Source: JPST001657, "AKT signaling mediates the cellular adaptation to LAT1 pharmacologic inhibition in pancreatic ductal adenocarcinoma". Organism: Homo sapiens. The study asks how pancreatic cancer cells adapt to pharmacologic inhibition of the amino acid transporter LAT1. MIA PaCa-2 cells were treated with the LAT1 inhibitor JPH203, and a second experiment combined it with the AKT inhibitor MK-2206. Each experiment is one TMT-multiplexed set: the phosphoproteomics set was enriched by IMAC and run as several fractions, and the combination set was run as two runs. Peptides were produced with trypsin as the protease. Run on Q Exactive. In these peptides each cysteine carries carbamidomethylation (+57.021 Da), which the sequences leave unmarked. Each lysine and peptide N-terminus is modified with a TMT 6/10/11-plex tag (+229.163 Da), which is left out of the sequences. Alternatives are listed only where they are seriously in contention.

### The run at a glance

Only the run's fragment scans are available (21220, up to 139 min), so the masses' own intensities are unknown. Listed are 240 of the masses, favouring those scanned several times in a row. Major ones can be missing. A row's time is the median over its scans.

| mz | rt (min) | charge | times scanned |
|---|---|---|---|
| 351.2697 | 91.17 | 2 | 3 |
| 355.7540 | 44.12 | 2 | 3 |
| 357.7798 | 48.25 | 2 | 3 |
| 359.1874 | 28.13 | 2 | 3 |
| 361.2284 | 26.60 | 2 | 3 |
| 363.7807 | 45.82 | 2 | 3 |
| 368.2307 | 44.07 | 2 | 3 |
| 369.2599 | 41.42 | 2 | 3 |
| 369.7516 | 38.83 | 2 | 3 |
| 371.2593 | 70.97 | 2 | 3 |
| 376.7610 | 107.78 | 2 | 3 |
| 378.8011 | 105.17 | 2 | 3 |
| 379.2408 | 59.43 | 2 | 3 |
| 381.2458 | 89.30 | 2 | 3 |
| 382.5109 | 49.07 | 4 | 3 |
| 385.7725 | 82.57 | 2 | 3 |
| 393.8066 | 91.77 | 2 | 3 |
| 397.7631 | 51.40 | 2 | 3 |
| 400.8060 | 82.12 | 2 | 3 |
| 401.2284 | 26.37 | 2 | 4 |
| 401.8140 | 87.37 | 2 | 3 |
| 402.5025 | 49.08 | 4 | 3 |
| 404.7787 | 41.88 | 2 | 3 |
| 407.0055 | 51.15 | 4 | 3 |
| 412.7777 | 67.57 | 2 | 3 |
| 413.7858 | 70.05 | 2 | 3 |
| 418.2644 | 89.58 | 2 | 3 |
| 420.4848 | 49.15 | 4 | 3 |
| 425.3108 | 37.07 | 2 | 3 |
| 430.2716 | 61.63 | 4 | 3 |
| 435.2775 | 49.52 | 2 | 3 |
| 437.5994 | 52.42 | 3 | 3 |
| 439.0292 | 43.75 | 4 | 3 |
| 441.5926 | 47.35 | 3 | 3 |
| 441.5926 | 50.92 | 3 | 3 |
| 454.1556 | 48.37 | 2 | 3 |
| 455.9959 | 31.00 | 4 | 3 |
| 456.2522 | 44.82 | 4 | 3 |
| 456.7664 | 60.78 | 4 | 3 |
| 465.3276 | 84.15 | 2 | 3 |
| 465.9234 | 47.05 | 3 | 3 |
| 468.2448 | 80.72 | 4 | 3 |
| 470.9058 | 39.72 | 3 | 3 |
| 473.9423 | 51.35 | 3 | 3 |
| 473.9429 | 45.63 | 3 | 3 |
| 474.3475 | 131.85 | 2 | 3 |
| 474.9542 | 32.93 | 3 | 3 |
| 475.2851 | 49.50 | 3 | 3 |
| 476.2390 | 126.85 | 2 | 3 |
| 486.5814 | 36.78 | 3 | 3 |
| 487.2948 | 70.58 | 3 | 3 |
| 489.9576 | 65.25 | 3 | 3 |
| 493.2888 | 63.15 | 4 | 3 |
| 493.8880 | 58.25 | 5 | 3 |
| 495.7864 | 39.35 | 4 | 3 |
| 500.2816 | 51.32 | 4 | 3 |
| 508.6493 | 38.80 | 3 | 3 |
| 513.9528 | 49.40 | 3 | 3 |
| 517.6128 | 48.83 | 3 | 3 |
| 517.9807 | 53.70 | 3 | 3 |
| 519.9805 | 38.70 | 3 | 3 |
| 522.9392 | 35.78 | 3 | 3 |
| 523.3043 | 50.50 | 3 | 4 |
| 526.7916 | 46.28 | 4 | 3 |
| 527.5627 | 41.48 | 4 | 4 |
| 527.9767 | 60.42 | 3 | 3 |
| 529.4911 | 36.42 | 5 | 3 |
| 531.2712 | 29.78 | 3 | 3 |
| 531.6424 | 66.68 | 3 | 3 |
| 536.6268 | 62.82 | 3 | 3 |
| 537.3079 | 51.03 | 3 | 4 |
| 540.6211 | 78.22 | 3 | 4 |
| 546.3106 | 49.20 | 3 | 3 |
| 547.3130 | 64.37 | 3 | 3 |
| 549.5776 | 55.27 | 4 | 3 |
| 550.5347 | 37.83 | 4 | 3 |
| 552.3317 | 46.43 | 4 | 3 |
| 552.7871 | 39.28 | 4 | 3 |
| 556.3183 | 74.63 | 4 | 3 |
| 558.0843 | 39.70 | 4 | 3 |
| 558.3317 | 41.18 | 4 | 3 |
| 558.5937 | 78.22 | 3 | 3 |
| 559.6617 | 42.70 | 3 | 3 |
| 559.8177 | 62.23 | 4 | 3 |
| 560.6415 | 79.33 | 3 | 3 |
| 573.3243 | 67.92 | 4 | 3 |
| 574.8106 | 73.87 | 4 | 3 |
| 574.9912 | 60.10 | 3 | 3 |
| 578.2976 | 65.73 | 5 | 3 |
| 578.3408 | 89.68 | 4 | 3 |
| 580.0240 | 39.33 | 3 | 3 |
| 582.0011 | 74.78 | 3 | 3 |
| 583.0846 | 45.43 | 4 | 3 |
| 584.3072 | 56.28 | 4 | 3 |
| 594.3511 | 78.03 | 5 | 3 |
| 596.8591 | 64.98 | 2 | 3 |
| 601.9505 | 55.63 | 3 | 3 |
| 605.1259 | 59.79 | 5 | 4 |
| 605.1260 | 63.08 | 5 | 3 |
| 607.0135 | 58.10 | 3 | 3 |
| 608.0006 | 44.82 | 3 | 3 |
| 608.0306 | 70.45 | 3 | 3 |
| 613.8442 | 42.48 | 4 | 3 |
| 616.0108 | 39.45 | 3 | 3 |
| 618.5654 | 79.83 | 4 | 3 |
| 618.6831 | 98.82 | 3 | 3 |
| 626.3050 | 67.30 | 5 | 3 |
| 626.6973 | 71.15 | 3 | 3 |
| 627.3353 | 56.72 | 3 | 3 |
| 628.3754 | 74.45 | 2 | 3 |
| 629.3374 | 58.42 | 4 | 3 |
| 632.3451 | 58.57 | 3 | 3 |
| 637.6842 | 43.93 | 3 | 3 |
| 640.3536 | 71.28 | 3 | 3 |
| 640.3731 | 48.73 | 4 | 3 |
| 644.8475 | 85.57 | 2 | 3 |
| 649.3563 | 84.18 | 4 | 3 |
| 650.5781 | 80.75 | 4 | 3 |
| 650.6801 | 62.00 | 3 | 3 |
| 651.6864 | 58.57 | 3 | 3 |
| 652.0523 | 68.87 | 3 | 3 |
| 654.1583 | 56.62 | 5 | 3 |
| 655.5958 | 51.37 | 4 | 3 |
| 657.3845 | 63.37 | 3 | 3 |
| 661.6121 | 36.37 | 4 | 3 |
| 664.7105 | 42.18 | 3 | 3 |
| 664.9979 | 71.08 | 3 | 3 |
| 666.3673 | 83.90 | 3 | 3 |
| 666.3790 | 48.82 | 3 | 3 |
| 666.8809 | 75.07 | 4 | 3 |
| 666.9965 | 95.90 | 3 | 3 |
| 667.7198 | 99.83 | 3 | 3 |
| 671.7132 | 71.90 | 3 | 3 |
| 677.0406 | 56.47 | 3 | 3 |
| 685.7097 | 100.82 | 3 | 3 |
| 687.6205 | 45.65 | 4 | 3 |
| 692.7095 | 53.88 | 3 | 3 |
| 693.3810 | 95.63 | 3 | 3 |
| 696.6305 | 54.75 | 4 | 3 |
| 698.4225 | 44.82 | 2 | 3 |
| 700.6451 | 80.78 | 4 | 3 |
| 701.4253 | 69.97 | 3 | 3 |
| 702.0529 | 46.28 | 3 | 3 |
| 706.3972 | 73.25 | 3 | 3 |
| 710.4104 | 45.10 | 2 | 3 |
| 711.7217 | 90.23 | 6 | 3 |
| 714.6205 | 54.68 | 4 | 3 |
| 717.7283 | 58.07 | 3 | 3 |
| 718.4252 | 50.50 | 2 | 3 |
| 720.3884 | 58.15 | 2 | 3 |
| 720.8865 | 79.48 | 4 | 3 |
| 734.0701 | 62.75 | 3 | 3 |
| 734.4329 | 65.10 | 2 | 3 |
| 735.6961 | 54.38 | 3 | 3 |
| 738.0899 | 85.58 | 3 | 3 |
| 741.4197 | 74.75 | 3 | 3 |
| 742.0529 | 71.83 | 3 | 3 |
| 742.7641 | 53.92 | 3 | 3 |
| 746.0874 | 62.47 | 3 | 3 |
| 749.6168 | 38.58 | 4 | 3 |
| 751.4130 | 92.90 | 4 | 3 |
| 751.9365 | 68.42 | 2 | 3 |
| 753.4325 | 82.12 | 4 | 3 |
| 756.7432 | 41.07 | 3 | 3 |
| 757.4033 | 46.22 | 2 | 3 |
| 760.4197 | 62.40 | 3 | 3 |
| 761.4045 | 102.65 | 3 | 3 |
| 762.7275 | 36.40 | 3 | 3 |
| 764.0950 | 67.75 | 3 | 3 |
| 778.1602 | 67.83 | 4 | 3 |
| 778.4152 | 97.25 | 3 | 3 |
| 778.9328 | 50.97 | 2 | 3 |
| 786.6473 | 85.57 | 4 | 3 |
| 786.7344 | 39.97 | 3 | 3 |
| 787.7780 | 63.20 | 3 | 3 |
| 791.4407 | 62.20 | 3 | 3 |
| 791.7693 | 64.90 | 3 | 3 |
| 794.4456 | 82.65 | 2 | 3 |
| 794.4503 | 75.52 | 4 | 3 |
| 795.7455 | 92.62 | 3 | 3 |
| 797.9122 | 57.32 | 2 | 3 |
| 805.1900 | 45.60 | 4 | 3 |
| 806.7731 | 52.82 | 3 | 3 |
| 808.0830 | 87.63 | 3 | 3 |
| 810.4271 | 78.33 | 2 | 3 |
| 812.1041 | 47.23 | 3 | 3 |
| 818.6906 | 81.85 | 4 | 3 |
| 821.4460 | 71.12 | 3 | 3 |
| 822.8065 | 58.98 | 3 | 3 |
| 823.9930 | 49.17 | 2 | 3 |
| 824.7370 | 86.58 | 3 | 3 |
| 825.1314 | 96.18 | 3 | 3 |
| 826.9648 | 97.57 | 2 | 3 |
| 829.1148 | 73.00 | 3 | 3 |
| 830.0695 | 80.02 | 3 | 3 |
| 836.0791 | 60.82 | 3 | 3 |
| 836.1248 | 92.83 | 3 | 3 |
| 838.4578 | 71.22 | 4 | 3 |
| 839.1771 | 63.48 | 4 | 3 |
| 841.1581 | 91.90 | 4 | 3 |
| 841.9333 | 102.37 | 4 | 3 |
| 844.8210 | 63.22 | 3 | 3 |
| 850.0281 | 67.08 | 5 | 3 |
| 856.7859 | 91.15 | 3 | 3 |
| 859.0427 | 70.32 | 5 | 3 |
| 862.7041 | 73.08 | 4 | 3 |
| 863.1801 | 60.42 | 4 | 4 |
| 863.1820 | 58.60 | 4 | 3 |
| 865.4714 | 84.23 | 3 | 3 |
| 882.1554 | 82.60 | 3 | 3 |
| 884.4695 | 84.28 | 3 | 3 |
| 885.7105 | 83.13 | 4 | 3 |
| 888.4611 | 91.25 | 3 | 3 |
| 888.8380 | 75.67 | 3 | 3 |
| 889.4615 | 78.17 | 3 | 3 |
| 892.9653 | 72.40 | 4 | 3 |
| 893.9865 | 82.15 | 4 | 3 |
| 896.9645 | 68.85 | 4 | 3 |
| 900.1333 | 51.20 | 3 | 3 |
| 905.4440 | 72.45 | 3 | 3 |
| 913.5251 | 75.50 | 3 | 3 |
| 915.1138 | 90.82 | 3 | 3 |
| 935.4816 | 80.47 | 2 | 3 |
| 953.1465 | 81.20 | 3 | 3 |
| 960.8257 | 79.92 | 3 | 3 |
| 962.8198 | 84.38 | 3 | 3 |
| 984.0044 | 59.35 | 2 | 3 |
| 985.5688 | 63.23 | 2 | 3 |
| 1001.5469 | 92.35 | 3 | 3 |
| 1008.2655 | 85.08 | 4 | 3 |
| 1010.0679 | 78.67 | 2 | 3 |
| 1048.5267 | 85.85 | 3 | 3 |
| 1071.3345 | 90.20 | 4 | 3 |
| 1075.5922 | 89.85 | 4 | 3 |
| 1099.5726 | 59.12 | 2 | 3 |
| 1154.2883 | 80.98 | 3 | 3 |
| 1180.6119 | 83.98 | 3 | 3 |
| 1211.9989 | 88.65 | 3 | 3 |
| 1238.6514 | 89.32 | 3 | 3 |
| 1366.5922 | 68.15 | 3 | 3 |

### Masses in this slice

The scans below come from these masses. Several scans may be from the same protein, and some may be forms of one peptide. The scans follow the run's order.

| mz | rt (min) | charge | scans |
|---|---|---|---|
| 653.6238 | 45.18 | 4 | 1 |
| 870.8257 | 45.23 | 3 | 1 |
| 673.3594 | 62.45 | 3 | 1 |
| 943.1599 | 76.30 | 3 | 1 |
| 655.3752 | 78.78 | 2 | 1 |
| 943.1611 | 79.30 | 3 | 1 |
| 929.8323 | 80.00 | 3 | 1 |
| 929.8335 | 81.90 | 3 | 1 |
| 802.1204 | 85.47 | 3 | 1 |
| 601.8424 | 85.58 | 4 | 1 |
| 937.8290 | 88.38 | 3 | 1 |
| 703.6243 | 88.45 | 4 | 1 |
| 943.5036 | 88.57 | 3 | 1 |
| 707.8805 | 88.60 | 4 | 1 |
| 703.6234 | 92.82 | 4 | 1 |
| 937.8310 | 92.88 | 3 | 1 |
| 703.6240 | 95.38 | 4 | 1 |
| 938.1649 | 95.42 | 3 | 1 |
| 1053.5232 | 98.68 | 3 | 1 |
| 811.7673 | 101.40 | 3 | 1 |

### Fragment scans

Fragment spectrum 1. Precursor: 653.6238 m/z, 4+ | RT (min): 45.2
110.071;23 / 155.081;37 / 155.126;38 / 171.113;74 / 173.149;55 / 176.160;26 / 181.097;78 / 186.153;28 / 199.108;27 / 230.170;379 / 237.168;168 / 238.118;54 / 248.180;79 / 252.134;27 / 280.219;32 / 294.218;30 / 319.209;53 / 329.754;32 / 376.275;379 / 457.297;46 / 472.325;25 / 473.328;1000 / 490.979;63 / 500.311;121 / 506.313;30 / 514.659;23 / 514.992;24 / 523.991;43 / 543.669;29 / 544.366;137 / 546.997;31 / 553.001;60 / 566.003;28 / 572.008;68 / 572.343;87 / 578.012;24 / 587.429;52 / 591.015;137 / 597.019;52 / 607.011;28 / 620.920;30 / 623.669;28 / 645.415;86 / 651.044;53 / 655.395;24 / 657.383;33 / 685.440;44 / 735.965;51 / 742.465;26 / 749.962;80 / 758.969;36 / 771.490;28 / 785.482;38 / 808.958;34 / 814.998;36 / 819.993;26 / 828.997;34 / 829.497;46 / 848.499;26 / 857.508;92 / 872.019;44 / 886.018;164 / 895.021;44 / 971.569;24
Fragment matches: {"473.328": "y2", "376.275": "y1", "230.170": "tag ion", "237.168": "y2(2+)", "886.018": "b11-H3PO4(2+)", "544.366": "y3", "857.508": "b10-H3PO4(2+)", "645.415": "y4", "749.962": "b7-H3PO4(2+)", "181.097": "PT-H2O internal", "171.113": "PT-CO internal", "587.429": "b1", "829.497": "b9-H3PO4(2+) 13C", "685.440": "b6-H3PO4(2+)", "785.482": "b8-H3PO4(2+)", "155.081": "GP internal", "828.997": "b9-H3PO4(2+)", "294.218": "b1(2+)", "620.920": "b5-H3PO4(2+)", "623.669": "b11(3+)", "199.108": "PT internal", "742.465": "y5"}
Proposed peptides:
1. KVS(ph)KQEEASGGPTAPK isolated at M+1 (65%)
2. other (35%)

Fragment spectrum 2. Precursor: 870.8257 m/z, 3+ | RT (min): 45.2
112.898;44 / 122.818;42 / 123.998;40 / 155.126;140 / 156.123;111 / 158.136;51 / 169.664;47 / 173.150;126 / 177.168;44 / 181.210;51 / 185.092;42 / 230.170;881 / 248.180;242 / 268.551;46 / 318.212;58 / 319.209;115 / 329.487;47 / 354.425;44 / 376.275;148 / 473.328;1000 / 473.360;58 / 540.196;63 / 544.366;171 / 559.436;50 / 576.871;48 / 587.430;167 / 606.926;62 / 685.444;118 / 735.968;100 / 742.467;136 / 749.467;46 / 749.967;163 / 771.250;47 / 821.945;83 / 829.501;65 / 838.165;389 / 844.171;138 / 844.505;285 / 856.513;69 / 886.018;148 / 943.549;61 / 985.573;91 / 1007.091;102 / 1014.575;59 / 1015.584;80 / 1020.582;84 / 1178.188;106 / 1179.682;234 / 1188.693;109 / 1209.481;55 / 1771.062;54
Fragment matches: {"473.328": "y2", "230.170": "tag ion", "838.165": "precursor-H3PO4(3+)", "544.366": "y3", "587.430": "b1", "749.967": "b7-H3PO4(2+)", "886.018": "b11-H3PO4(2+)", "376.275": "y1", "742.467": "y5", "685.444": "b6-H3PO4(2+)", "1020.582": "b14-H3PO4(2+)", "856.513": "y7", "943.549": "y8", "1014.575": "y9", "1771.062": "b11-H3PO4", "559.436": "a1"}
Proposed peptides:
1. KVS(ph)KQEEASGGPTAPK (99%)

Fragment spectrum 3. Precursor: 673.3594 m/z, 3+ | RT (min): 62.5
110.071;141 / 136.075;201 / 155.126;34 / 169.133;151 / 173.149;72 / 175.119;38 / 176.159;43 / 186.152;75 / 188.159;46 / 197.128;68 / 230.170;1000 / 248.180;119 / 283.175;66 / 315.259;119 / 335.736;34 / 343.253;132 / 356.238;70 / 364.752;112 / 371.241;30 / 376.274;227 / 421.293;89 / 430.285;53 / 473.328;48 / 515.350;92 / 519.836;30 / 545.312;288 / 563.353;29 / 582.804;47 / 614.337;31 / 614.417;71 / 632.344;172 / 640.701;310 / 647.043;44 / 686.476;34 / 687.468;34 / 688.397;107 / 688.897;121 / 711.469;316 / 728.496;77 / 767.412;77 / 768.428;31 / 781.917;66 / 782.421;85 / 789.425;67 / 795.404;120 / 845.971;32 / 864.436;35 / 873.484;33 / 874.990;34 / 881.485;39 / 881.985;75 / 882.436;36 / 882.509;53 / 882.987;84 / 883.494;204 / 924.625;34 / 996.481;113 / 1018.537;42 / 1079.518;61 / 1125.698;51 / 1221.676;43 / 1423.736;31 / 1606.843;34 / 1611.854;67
Fragment matches: {"230.170": "tag ion", "711.469": "y4-NH3", "640.701": "precursor-H3PO4(3+)", "545.312": "b3", "376.274": "y1", "136.075": "imm Y", "632.344": "b4", "169.133": "PV-CO internal", "343.253": "b1", "688.897": "y10-H3PO4(2+) 13C", "795.404": "b5", "315.259": "a1", "996.481": "b7", "364.752": "y4(2+)", "688.397": "y10-H3PO4(2+)", "515.350": "y2-NH3", "421.293": "y5(2+)", "767.412": "a5", "728.496": "y4", "614.417": "y3-NH3", "356.238": "y4-NH3(2+)", "197.128": "PV internal", "789.425": "y12-H3PO4(2+)", "1079.518": "b8-H3PO4", "430.285": "b2", "1125.698": "y8-H3PO4", "882.436": "b6", "924.625": "y6-H3PO4", "614.337": "b4-H2O", "519.836": "y7-H3PO4(2+)", "563.353": "y8-H3PO4(2+)"}
Proposed peptides:
1. LSDSYSNT(ph)LPVRK (99%)

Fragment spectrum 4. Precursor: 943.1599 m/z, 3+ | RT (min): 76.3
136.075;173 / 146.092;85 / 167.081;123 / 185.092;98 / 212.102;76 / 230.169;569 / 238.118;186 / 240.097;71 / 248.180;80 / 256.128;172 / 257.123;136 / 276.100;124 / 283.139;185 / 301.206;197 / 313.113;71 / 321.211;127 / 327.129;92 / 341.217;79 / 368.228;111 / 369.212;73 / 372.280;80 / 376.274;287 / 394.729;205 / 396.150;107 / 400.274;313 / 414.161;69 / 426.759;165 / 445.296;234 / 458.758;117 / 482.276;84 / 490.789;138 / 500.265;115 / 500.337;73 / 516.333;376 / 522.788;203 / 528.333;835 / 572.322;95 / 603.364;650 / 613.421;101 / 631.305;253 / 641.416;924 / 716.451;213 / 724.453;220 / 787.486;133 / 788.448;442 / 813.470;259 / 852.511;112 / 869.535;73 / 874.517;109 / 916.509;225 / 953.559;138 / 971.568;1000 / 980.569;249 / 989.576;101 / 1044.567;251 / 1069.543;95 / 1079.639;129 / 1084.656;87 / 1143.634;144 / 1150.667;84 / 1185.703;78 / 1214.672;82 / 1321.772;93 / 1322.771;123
Fragment matches: {"971.568": "y8-H3PO4", "641.416": "b4", "528.333": "b3", "603.364": "y4-H3PO4", "230.169": "tag ion", "788.448": "b5", "516.333": "y3-H3PO4", "400.274": "b2", "376.274": "y1", "1044.567": "b7", "980.569": "b7-CH4SO", "445.296": "y2-H3PO4", "916.509": "b6", "724.453": "b5-CH4SO", "716.451": "y5-H3PO4", "301.206": "b1", "238.118": "PSA-H2O internal", "256.128": "PSA internal", "1143.634": "b8", "257.123": "QQ internal", "787.486": "y6-H3PO4", "1079.639": "b8-CH4SO", "276.100": "M(ox)Q internal", "167.081": "PS-H2O internal", "852.511": "b6-CH4SO", "874.517": "y7-H3PO4", "613.421": "a4", "185.092": "PS internal", "1069.543": "y8", "1084.656": "y9-H3PO4", "1150.667": "b9-CH4SO", "1214.672": "b9", "372.280": "a2", "341.217": "VQL internal", "1185.703": "y10-H3PO4", "500.337": "a3", "369.212": "LPSA internal"}
Proposed peptides:
1. AVQLM(ox)QQVASNGATLPSALSAS(ph)K isolated at M+1 (99%)

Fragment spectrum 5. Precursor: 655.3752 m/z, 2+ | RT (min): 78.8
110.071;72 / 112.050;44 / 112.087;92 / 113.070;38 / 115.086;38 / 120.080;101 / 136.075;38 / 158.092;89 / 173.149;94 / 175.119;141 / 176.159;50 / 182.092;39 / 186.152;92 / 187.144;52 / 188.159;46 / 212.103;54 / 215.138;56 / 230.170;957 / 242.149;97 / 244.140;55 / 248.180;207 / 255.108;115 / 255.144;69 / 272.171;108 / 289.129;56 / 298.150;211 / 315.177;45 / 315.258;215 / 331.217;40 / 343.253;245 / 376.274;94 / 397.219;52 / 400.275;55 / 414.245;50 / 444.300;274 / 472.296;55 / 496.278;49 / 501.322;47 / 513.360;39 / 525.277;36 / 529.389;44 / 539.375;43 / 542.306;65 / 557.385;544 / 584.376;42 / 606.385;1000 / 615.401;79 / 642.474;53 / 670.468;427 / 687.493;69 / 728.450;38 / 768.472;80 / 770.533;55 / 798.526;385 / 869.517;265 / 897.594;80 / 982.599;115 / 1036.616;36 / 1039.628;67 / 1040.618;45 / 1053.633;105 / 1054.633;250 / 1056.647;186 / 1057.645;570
Fragment matches: {"606.385": "precursor-H3PO4(2+)", "230.170": "tag ion", "557.385": "b3", "670.468": "b4", "798.526": "b5", "444.300": "b2", "869.517": "y8-H3PO4", "343.253": "b1", "315.258": "a1", "175.119": "y1", "242.149": "LQ internal", "112.087": "imm R-NH3", "158.092": "y1-NH3", "768.472": "y7-H3PO4", "897.594": "b6", "542.306": "y5-H3PO4", "215.138": "TL internal", "244.140": "y2-H3PO4", "770.533": "a5", "642.474": "a4", "187.144": "TL-CO internal", "414.245": "y4-H3PO4", "315.177": "y3-H3PO4", "529.389": "a3", "539.375": "b3-H2O"}
Proposed peptides:
1. LTLLQVAS(ph)R (99%)

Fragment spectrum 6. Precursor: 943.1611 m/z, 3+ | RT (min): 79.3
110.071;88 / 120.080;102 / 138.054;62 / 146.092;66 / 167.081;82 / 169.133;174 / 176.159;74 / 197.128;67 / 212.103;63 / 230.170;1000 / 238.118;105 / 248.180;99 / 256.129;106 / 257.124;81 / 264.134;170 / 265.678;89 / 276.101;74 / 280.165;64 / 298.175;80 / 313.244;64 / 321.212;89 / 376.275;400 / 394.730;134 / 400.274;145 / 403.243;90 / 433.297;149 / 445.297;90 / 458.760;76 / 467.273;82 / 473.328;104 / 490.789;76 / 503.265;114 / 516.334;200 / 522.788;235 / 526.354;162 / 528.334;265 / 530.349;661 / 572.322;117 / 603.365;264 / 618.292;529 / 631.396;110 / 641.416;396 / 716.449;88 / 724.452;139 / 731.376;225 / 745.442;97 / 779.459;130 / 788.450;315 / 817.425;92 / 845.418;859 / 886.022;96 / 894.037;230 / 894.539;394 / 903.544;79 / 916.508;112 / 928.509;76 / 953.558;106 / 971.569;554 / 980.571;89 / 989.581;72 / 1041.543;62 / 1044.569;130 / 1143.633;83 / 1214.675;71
Fragment matches: {"230.170": "tag ion", "971.569": "y8-H3PO4", "376.275": "y1", "641.416": "b4", "788.450": "b5", "528.334": "b3", "603.365": "y4-H3PO4", "516.334": "y3-H3PO4", "400.274": "b2", "724.452": "b5-CH4SO", "1044.569": "b7", "916.508": "b6", "256.129": "PSA internal", "238.118": "PSA-H2O internal", "445.297": "y2-H3PO4", "980.571": "b7-CH4SO", "716.449": "y5-H3PO4", "1143.633": "b8", "298.175": "LPS internal", "1214.675": "b9", "280.165": "LPS-H2O internal"}
Proposed peptides:
1. AVQLM(ox)QQVASNGATLPSALSAS(ph)K isolated at M+1 (80%)
2. AVQLM(ox)QQVASN(deam)GATLPSALS(ph)ASK (15%)

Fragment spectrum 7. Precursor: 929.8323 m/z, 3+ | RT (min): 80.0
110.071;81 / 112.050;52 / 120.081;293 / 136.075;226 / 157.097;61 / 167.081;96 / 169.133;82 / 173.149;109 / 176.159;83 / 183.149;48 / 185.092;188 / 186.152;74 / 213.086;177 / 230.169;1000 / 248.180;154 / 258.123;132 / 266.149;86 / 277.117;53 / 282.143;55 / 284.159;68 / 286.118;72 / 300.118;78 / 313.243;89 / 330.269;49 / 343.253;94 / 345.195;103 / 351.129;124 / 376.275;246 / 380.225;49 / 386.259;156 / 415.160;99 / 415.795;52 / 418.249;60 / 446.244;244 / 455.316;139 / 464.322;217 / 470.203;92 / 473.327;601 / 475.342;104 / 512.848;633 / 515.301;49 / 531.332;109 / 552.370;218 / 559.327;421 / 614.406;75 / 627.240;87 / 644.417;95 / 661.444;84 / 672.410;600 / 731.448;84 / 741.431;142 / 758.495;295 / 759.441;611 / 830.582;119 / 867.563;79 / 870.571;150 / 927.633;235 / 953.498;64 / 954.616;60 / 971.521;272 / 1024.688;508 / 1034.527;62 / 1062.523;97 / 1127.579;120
Fragment matches: {"230.169": "tag ion", "512.848": "y5(2+)", "759.441": "b5", "473.327": "y2", "672.410": "b4", "1024.688": "y5", "559.327": "b3", "120.081": "imm F", "971.521": "b7", "376.275": "y1", "446.244": "b2", "927.633": "y4", "136.075": "imm Y", "552.370": "PPK internal", "464.322": "y4(2+)", "185.092": "SP internal", "213.086": "PD internal", "741.431": "b5-H2O", "455.316": "y2-H2O", "1127.579": "b9-H3PO4", "830.582": "y3", "531.332": "a3", "345.195": "b1", "167.081": "SP-H2O internal", "644.417": "a4", "731.448": "a5", "300.118": "SPD internal", "157.097": "SP-CO internal", "418.249": "a2", "277.117": "FE internal", "415.795": "y3(2+)"}
Proposed peptides:
1. DTLLSPDS(ph)SFEYVPPKPK (40%)
2. DTLLSPDSS(ph)FEYVPPKPK (40%)
3. DTLLSPDSSFEY(ph)VPPKPK (15%)
The doubt is over which residue is modified.

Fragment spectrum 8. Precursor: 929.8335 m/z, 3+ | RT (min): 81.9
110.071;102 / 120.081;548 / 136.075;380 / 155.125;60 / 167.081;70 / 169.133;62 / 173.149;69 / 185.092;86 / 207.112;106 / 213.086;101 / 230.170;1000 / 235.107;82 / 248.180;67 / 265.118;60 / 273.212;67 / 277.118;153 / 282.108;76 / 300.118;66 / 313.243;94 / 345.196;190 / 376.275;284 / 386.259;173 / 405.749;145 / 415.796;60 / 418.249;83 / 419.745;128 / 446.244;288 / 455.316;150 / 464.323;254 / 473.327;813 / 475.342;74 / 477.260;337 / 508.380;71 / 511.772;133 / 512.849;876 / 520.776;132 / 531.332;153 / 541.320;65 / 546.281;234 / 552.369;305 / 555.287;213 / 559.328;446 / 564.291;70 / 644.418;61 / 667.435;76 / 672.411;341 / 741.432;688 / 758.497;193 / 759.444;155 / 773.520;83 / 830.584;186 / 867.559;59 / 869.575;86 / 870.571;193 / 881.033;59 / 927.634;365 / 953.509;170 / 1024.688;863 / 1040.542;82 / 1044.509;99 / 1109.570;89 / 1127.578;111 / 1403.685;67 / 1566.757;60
Fragment matches: {"230.170": "tag ion", "512.849": "y5(2+)", "1024.688": "y5", "473.327": "y2", "741.432": "b5-H3PO4", "120.081": "imm F", "559.328": "b3", "136.075": "imm Y", "927.634": "y4", "672.411": "b4", "552.369": "PPK internal", "446.244": "b2", "376.275": "y1", "464.323": "y4(2+)", "345.196": "b1", "830.584": "y3", "953.509": "b7-H3PO4", "277.118": "FE internal", "531.332": "a3", "455.316": "y2-H2O", "1127.578": "b9-H3PO4", "207.112": "SF-CO internal", "213.086": "PD internal", "185.092": "PD-CO internal", "418.249": "a2", "235.107": "SF internal", "1040.542": "b8-H3PO4", "282.108": "PDS-H2O internal", "1403.685": "b11-H3PO4", "300.118": "PDS internal", "541.320": "b3-H2O", "644.418": "a4", "415.796": "y3(2+)", "1566.757": "b12-H3PO4"}
Proposed peptides:
1. DTLLS(ph)PDSSFEYVPPKPK (90%)
2. DTLLSPDS(ph)SFEYVPPKPK (5%)
The doubt is over which residue is modified.

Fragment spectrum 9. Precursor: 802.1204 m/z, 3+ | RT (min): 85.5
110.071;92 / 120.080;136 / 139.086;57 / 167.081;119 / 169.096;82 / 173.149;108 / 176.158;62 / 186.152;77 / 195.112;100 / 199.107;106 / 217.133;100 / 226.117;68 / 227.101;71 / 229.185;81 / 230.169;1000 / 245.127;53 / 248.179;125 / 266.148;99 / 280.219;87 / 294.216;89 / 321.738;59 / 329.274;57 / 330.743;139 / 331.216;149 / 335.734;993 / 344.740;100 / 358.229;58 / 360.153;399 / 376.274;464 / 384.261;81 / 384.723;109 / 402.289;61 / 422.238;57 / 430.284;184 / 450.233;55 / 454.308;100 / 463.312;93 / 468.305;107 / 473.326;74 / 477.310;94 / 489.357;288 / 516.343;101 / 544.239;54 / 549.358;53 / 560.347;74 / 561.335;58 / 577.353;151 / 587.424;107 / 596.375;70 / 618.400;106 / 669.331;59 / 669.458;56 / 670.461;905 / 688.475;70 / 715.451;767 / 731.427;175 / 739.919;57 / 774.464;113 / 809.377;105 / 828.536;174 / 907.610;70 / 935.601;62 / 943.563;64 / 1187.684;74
Fragment matches: {"230.169": "tag ion", "335.734": "b2-H3PO4(2+)", "670.461": "b2-H3PO4", "715.451": "y4", "376.274": "y1", "360.153": "PFD internal", "489.357": "y2", "828.536": "y5", "120.080": "imm F", "384.723": "b2(2+)", "587.424": "b1", "468.305": "b5-H3PO4(2+)", "199.107": "PE-CO internal", "618.400": "y3", "195.112": "PP internal", "217.133": "PF-CO internal", "266.148": "PPA internal", "294.216": "b1(2+)", "169.096": "PA internal", "384.261": "b3-H3PO4(2+)", "1187.684": "y8", "560.347": "b7-H3PO4(2+)", "227.101": "PE internal", "943.563": "y6", "935.601": "b5-H3PO4", "358.229": "y4(2+)", "739.919": "b10-H3PO4(2+)", "450.233": "PPAPS internal", "544.239": "PSPFD internal", "245.127": "PF internal"}
Proposed peptides:
1. KT(ph)PPAPSPFDLPELK (98%)

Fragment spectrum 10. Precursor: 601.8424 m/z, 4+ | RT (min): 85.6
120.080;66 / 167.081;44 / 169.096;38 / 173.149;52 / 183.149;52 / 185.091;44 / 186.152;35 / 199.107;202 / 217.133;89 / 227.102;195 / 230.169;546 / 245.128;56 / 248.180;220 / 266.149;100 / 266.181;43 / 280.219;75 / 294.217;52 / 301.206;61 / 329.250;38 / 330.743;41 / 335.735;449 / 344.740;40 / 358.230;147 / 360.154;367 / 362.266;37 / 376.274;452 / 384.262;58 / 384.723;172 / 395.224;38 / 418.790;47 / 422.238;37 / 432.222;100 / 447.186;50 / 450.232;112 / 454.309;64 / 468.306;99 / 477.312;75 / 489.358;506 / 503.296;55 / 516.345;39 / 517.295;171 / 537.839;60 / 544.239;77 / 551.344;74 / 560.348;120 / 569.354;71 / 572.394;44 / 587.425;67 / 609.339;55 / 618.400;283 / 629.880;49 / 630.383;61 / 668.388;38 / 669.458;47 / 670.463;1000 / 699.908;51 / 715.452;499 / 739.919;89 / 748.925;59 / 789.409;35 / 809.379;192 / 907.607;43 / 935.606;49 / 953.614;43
The same neutral mass as scan 9, at another charge and at about the same time. Recurring here: scan 9's b1, b1(2+), b2(2+), y1, y2, y3, y4 and y4(2+).
Fragment matches: {"670.463": "b2-H3PO4", "230.169": "tag ion", "489.358": "y2", "715.452": "y4", "376.274": "y1", "335.735": "b2-H3PO4(2+)", "360.154": "PFD internal", "618.400": "y3", "199.107": "PE-CO internal", "227.102": "PE internal", "384.723": "b2(2+)", "517.295": "b5(2+)", "358.230": "y4(2+)", "560.348": "b7-H3PO4(2+)", "450.232": "PPAPS internal", "266.149": "PPA internal", "468.306": "b5-H3PO4(2+)", "217.133": "PF-CO internal", "739.919": "b10-H3PO4(2+)", "544.239": "PSPFD internal", "587.425": "b1", "120.080": "imm F", "384.262": "b3-H3PO4(2+)", "245.128": "PF internal", "609.339": "b7(2+)", "294.217": "b1(2+)", "447.186": "SPFD internal", "935.606": "b5-H3PO4", "185.091": "PS internal", "167.081": "PS-H2O internal", "169.096": "PA internal"}
Proposed peptides:
1. KT(ph)PPAPSPFDLPELK (99%)

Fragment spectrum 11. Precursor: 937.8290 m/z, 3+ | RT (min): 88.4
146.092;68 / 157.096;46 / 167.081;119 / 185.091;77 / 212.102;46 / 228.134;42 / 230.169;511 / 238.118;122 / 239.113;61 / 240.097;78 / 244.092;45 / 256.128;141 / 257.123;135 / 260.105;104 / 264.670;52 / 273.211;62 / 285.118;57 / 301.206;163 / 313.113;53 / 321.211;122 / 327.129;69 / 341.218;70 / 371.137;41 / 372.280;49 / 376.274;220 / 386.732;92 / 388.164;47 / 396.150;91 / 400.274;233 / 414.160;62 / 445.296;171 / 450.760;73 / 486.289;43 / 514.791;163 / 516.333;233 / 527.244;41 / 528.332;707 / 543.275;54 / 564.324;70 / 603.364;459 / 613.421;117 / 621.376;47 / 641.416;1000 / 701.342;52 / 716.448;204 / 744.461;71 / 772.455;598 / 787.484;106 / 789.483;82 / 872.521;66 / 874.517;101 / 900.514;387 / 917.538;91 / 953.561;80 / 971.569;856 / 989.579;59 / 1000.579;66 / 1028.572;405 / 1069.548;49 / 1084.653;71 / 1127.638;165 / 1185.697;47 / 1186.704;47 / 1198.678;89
Fragment matches: {"641.416": "b4", "971.569": "y8-H3PO4", "528.332": "b3", "772.455": "b5", "230.169": "tag ion", "603.364": "y4-H3PO4", "1028.572": "b7", "900.514": "b6", "516.333": "y3-H3PO4", "400.274": "b2", "376.274": "y1", "716.448": "y5-H3PO4", "445.296": "y2-H3PO4", "1127.638": "b8", "301.206": "b1", "256.128": "PSA internal", "257.123": "QQ internal", "238.118": "PSA-H2O internal", "167.081": "PS-H2O internal", "613.421": "a4", "787.484": "y6-H3PO4", "260.105": "MQ internal", "874.517": "y7-H3PO4", "1198.678": "b9", "185.091": "PS internal", "1084.653": "y9-H3PO4", "744.461": "a5", "341.218": "VQL internal", "872.521": "a6", "1000.579": "a7", "273.211": "a1", "543.275": "y2", "701.342": "y4", "1069.548": "y8", "372.280": "a2", "1186.704": "y10-H3PO4 13C", "388.164": "MQQ internal", "1185.697": "y10-H3PO4", "157.096": "PS-CO internal", "486.289": "y8-H3PO4(2+)", "228.134": "VQ internal"}
Proposed peptides:
1. AVQLMQQVASNGATLPSALSAS(ph)K isolated at M+1 (98%)

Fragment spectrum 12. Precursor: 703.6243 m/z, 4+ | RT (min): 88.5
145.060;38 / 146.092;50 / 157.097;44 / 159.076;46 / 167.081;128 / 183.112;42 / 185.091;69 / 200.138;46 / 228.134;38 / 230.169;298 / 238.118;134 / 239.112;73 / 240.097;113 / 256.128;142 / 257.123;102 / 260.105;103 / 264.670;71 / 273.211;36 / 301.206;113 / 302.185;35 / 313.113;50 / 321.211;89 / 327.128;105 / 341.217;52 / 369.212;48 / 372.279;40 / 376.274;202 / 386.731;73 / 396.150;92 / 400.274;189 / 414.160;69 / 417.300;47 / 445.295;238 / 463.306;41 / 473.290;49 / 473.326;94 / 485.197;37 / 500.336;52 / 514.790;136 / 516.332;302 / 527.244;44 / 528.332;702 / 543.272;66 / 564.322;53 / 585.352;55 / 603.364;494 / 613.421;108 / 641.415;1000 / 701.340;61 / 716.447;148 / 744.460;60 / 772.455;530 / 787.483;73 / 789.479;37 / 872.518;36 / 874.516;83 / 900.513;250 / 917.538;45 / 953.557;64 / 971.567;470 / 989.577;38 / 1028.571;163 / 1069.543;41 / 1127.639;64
Fragment matches: {"641.415": "b4", "528.332": "b3", "772.455": "b5", "603.364": "y4-H3PO4", "971.567": "y8-H3PO4", "516.332": "y3-H3PO4", "230.169": "tag ion", "900.513": "b6", "445.295": "y2-H3PO4", "376.274": "y1", "400.274": "b2", "1028.571": "b7", "716.447": "y5-H3PO4", "256.128": "PSA internal", "238.118": "PSA-H2O internal", "167.081": "PS-H2O internal", "301.206": "b1", "613.421": "a4", "260.105": "MQ internal", "257.123": "QQ internal", "874.516": "y7-H3PO4", "787.483": "y6-H3PO4", "185.091": "PS internal", "543.272": "y2", "1127.639": "b8", "701.340": "y4", "744.460": "a5", "341.217": "VQL internal", "500.336": "a3", "369.212": "LPSA internal", "200.138": "VQ-CO internal", "159.076": "AS internal", "157.097": "PS-CO internal", "1069.543": "y8", "372.279": "a2", "228.134": "VQ internal", "872.518": "a6", "273.211": "a1", "302.185": "y4-H3PO4(2+)"}
Proposed peptides:
1. AVQLMQQVASN(deam)GATLPSALSAS(ph)K (75%)
2. AVQLMQQVASNGATLPSALSAS(ph)K isolated at M+1 (15%)
The extra dalton could be deamidation or an isotope peak.

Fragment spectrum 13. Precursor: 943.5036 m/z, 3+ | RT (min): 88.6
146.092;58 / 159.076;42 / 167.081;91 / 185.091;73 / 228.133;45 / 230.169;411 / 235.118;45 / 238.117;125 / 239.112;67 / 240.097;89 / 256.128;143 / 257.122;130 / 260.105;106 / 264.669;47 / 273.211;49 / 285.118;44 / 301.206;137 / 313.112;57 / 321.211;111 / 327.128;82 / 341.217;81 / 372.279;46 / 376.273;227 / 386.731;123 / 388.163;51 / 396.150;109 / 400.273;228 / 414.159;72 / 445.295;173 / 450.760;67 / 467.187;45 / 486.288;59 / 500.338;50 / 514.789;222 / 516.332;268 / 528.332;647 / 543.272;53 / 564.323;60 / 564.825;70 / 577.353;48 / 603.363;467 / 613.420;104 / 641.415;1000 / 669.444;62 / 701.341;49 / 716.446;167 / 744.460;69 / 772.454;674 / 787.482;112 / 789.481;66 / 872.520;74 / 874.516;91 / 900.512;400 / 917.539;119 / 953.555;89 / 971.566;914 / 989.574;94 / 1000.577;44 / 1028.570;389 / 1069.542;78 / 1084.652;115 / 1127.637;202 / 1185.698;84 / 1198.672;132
Fragment matches: {"641.415": "b4", "772.454": "b5", "528.332": "b3", "603.363": "y4-H3PO4", "230.169": "tag ion", "900.512": "b6", "1028.570": "b7", "516.332": "y3-H3PO4", "400.273": "b2", "376.273": "y1", "1127.637": "b8", "445.295": "y2-H3PO4", "716.446": "y5-H3PO4", "301.206": "b1", "1198.672": "b9", "257.122": "QQ internal", "787.482": "y6-H3PO4", "260.105": "MQ internal", "613.420": "a4", "874.516": "y7-H3PO4", "341.217": "VQL internal", "872.520": "a6", "744.460": "a5", "543.272": "y2", "388.163": "MQQ internal", "500.338": "a3", "273.211": "a1", "701.341": "y4", "372.279": "a2", "228.133": "VQ internal", "1000.577": "a7", "159.076": "AS internal"}
Proposed peptides:
1. AVQLMQQVASNGATLP(ox)SALSAS(ph)K isolated at M+2 (99%)

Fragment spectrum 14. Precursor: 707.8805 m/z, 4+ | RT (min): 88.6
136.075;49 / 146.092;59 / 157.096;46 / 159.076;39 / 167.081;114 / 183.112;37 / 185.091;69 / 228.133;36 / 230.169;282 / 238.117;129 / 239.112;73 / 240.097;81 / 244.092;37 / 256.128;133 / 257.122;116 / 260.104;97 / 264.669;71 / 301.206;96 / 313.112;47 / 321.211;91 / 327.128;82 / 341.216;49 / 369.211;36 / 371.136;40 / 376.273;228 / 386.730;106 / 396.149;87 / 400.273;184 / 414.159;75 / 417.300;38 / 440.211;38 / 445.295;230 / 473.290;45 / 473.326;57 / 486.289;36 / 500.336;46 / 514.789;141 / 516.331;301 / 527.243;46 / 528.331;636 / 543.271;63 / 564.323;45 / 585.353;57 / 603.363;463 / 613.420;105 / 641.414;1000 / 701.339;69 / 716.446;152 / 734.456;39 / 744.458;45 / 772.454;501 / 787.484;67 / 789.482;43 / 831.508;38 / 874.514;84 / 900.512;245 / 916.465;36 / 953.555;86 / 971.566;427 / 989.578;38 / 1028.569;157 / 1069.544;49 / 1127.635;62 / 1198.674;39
Fragment matches: {"641.414": "b4", "528.331": "b3", "772.454": "b5", "603.363": "y4-H3PO4", "516.331": "y3-H3PO4", "230.169": "tag ion", "900.512": "b6", "445.295": "y2-H3PO4", "376.273": "y1", "400.273": "b2", "1028.569": "b7", "716.446": "y5-H3PO4", "257.122": "QQ internal", "613.420": "a4", "260.104": "MQ internal", "301.206": "b1", "874.514": "y7-H3PO4", "701.339": "y4", "787.484": "y6-H3PO4", "543.271": "y2", "1127.635": "b8", "341.216": "VQL internal", "500.336": "a3", "744.458": "a5", "159.076": "AS internal", "1198.674": "b9", "228.133": "VQ internal"}
Proposed peptides:
1. AVQLMQQVASNGATLP(ox)SALSAS(ph)K isolated at M+2 (99%)

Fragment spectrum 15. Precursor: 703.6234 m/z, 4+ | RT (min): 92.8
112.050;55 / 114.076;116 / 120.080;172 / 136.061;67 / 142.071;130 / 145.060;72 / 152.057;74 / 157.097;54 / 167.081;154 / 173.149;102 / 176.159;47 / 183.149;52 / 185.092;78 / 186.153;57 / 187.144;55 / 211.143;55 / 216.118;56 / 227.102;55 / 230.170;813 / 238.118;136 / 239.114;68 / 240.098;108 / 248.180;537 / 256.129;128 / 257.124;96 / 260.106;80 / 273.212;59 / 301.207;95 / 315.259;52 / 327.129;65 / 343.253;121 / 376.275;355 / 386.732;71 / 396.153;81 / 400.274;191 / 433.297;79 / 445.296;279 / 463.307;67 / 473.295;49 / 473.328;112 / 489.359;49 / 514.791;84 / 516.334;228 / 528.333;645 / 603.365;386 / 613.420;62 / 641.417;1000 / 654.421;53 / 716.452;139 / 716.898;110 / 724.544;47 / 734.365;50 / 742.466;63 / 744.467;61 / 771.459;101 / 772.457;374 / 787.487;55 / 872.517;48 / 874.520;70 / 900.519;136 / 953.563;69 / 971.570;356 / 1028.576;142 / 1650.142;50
Fragment matches: {"641.417": "b4", "230.170": "tag ion", "528.333": "b3", "603.365": "y4-H3PO4", "772.457": "b5", "971.570": "y8-H3PO4", "376.275": "y1", "445.296": "y2-H3PO4", "516.334": "y3-H3PO4", "400.274": "b2", "167.081": "PS-H2O internal", "1028.576": "b7", "716.452": "y5-H3PO4", "900.519": "b6", "238.118": "PSA-H2O internal", "256.129": "PSA internal", "257.124": "QQ internal", "301.207": "b1", "260.106": "MQ internal", "185.092": "PS internal", "874.520": "y7-H3PO4", "613.420": "a4", "744.467": "a5", "273.212": "a1", "211.143": "LP internal", "787.487": "y6-H3PO4", "157.097": "PS-CO internal", "183.149": "LP-CO internal", "872.517": "a6"}
Proposed peptides:
1. AVQLMQQVASNGATLPSALSAS(ph)K isolated at M+1 (85%)
2. AVQLMQQVASNGATLPSALS(ph)ASK isolated at M+1 (15%)
The doubt is over which residue is modified.

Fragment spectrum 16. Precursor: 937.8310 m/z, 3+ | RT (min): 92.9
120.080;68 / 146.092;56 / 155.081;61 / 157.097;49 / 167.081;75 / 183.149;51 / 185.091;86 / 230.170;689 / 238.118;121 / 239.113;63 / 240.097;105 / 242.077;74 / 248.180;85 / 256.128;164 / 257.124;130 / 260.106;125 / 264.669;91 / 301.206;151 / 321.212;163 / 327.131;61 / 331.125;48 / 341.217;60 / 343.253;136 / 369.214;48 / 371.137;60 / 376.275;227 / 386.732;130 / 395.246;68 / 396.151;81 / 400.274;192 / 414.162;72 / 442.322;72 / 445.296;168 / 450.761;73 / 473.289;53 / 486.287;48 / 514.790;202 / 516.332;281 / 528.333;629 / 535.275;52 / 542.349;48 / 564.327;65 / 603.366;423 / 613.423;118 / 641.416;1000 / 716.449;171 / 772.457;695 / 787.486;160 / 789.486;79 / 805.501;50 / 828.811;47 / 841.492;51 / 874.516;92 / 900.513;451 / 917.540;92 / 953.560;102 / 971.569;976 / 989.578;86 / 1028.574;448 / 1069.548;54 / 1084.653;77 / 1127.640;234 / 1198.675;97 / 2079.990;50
Fragment matches: {"641.416": "b4", "971.569": "y8-H3PO4", "772.457": "b5", "230.170": "tag ion", "528.333": "b3", "900.513": "b6", "1028.574": "b7", "603.366": "y4-H3PO4", "516.332": "y3-H3PO4", "1127.640": "b8", "376.275": "y1", "400.274": "b2", "716.449": "y5-H3PO4", "445.296": "y2-H3PO4", "256.128": "PSA internal", "787.486": "y6-H3PO4", "301.206": "b1", "257.124": "QQ internal", "260.106": "MQ internal", "238.118": "PSA-H2O internal", "613.423": "a4", "1198.675": "b9", "874.516": "y7-H3PO4", "185.091": "PS internal", "1084.653": "y9-H3PO4", "167.081": "PS-H2O internal", "341.217": "VQL internal", "1069.548": "y8", "535.275": "y8(2+)", "157.097": "PS-CO internal", "486.287": "y8-H3PO4(2+)", "369.214": "LPSA internal"}
Proposed peptides:
1. AVQLMQQVASNGATLPSALSAS(ph)K isolated at M+1 (98%)

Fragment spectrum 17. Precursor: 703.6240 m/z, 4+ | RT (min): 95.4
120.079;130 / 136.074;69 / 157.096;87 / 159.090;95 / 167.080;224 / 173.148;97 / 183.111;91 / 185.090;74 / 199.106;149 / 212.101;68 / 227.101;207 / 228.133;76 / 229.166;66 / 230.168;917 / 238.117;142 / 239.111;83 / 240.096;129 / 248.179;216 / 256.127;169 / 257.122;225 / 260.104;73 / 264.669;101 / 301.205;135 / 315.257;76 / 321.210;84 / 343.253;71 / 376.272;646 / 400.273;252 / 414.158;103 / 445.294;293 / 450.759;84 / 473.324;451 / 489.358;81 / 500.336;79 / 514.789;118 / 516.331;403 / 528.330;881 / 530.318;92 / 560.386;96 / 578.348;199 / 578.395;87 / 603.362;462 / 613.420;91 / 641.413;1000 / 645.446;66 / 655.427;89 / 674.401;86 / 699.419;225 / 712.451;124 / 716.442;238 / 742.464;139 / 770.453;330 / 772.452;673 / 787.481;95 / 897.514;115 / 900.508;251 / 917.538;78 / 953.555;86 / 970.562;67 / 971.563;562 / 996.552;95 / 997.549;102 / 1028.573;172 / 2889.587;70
Fragment matches: {"641.413": "b4", "230.168": "tag ion", "528.330": "b3", "772.452": "b5", "376.272": "y1", "971.563": "y8-H3PO4", "603.362": "y4-H3PO4", "516.331": "y3-H3PO4", "445.294": "y2-H3PO4", "400.273": "b2", "900.508": "b6", "716.442": "y5-H3PO4", "257.122": "QQ internal", "167.080": "PS-H2O internal", "1028.573": "b7", "256.127": "PSA internal", "238.117": "PSA-H2O internal", "301.205": "b1", "787.481": "y6-H3PO4", "613.420": "a4", "157.096": "PS-CO internal", "500.336": "a3", "228.133": "VQ internal", "185.090": "PS internal", "260.104": "MQ internal"}
Proposed peptides:
1. AVQLMQQVASN(deam)GATLPSALSAS(ph)K (75%)
2. AVQLMQQVASNGATLPSALSAS(ph)K isolated at M+1 (10%)
The extra dalton could be deamidation or an isotope peak.

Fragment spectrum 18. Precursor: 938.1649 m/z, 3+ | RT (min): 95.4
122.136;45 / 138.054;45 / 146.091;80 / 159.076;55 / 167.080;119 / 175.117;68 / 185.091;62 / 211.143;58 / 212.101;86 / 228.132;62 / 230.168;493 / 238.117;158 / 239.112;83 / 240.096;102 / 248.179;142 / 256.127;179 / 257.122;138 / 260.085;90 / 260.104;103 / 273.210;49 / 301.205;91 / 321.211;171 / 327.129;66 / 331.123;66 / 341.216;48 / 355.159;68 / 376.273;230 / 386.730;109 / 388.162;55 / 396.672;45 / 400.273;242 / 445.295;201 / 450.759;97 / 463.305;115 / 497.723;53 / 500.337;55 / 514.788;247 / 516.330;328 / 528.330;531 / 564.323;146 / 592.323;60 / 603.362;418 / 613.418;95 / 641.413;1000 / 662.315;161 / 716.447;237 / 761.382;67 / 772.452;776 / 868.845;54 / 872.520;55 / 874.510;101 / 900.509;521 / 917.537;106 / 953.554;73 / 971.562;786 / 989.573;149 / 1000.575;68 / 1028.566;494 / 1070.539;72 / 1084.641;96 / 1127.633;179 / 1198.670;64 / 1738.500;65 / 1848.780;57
Fragment matches: {"641.413": "b4", "971.562": "y8-H3PO4", "772.452": "b5", "528.330": "b3", "900.509": "b6", "1028.566": "b7", "230.168": "tag ion", "603.362": "y4-H3PO4", "516.330": "y3-H3PO4", "400.273": "b2", "716.447": "y5-H3PO4", "376.273": "y1", "445.295": "y2-H3PO4", "256.127": "PSA internal", "1127.633": "b8", "238.117": "PSA-H2O internal", "257.122": "QQ internal", "167.080": "PS-H2O internal", "260.104": "MQ internal", "874.510": "y7-H3PO4", "1084.641": "y9-H3PO4", "613.418": "a4", "301.205": "b1", "1000.575": "a7", "1198.670": "b9", "185.091": "PS internal", "228.132": "VQ internal", "211.143": "LP internal", "872.520": "a6", "500.337": "a3", "159.076": "AS internal", "388.162": "MQQ internal", "273.210": "a1", "341.216": "VQL internal"}
Proposed peptides:
1. AVQLMQQVASNGATLPSALSAS(ph)K isolated at M+2 (85%)
2. AVQLMQQVASNGATLPSALS(ph)ASK isolated at M+2 (10%)
The doubt is over which residue is modified.

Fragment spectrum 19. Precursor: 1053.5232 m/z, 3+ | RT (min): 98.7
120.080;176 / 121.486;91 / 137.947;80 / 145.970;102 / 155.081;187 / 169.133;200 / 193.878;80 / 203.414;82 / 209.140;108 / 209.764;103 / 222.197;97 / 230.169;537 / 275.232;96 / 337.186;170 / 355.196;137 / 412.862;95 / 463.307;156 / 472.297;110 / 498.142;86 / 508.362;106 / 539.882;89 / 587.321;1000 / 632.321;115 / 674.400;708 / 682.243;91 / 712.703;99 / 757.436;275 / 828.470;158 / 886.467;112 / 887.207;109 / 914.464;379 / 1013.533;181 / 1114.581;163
Fragment matches: {"587.321": "b3", "674.400": "y4", "230.169": "tag ion", "914.464": "b6", "757.436": "y5-H3PO4", "155.081": "PG internal", "1013.533": "b7", "120.080": "imm F", "1114.581": "b8", "828.470": "y6-H3PO4", "463.307": "y2", "355.196": "VTPG internal", "886.467": "a6", "472.297": "b2"}
Proposed peptides:
1. LEDPTEVTPGLSFFNPVCAT(ph)PNSK (90%)

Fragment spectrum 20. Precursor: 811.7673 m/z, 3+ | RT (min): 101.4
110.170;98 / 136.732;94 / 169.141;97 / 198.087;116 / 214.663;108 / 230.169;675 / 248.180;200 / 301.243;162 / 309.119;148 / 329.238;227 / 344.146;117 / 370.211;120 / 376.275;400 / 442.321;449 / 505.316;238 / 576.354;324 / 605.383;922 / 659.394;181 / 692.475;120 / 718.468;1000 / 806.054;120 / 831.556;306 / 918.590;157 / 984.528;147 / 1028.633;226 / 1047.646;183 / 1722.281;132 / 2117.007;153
Fragment matches: {"718.468": "b4", "605.383": "b3", "230.169": "tag ion", "442.321": "b2", "376.275": "y1", "576.354": "y3", "831.556": "b5", "505.316": "y2", "329.238": "b1", "1028.633": "b7-H2O", "659.394": "y4-CH4SO", "301.243": "a1", "918.590": "b6"}
Proposed peptides:
1. VLYLLSQLQQS(ph)QM(ox)AEK (90%)
2. VLYLLS(ph)QLQQSQM(ox)AEK (10%)
The doubt is over which residue is modified.

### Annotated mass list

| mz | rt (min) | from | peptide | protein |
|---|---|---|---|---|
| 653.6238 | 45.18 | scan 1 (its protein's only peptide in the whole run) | KVS(ph)KQEEASGGPTAPK isolated at M+1 (uncertain) | VASP, if the peptide is right (rests on one peptide) |
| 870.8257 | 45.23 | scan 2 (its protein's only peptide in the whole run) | KVS(ph)KQEEASGGPTAPK | VASP (rests on one peptide) |
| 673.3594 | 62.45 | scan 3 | LSDSYSNT(ph)LPVRK | BAIAP2 |
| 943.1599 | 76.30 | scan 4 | AVQLM(ox)QQVASNGATLPSALSAS(ph)K isolated at M+1 | BAIAP2 |
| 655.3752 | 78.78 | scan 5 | LTLLQVAS(ph)R | KIF4A |
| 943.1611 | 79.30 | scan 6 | AVQLM(ox)QQVASNGATLPSALSAS(ph)K isolated at M+1 (modification uncertain) | BAIAP2 |
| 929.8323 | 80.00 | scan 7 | DTLLSPDS(ph)SFEYVPPKPK (site uncertain) | KIF4A |
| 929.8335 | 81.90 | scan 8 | DTLLS(ph)PDSSFEYVPPKPK (site uncertain) | KIF4A |
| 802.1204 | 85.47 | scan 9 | KT(ph)PPAPSPFDLPELK | KIF4A |
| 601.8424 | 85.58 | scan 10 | KT(ph)PPAPSPFDLPELK | KIF4A |
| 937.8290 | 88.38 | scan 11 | AVQLMQQVASNGATLPSALSAS(ph)K isolated at M+1 | BAIAP2 |
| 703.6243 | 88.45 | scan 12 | AVQLMQQVASN(deam)GATLPSALSAS(ph)K (uncertain) | BAIAP2 |
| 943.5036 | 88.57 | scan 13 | AVQLMQQVASNGATLP(ox)SALSAS(ph)K isolated at M+2 | BAIAP2 |
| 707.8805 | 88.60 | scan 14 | AVQLMQQVASNGATLP(ox)SALSAS(ph)K isolated at M+2 | BAIAP2 |
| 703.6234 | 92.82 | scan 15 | AVQLMQQVASNGATLPSALSAS(ph)K isolated at M+1 (site uncertain) | BAIAP2 |
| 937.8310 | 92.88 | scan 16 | AVQLMQQVASNGATLPSALSAS(ph)K isolated at M+1 | BAIAP2 |
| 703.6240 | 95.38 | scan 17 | AVQLMQQVASN(deam)GATLPSALSAS(ph)K (uncertain) | BAIAP2 |
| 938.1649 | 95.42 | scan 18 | AVQLMQQVASNGATLPSALSAS(ph)K isolated at M+2 (site uncertain) | BAIAP2 |
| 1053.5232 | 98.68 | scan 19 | LEDPTEVTPGLSFFNPVCAT(ph)PNSK | KIF4A (or a close relative) |
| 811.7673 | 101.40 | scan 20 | VLYLLSQLQQS(ph)QM(ox)AEK (site uncertain) | KIF4A |

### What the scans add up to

- Scans 3, 4, 6, 11, 12, 13, 14, 15, 16, 17 and 18: 2 peptides of BAR/IMD domain-containing adapter protein 2 (BAIAP2, Q9UQB8). These scans cover residues 240-262 and 333-345 of its 552 residues.
- Scans 5, 7, 8, 9, 10, 19 and 20: 5 peptides of Chromosome-associated kinesin KIF4A (KIF4A, O95239). These scans cover residues 931-946, 994-1002, 1009-1026, 1142-1165 and 1180-1194 of its 1232 residues. 1 of the peptides could also come from a close relative.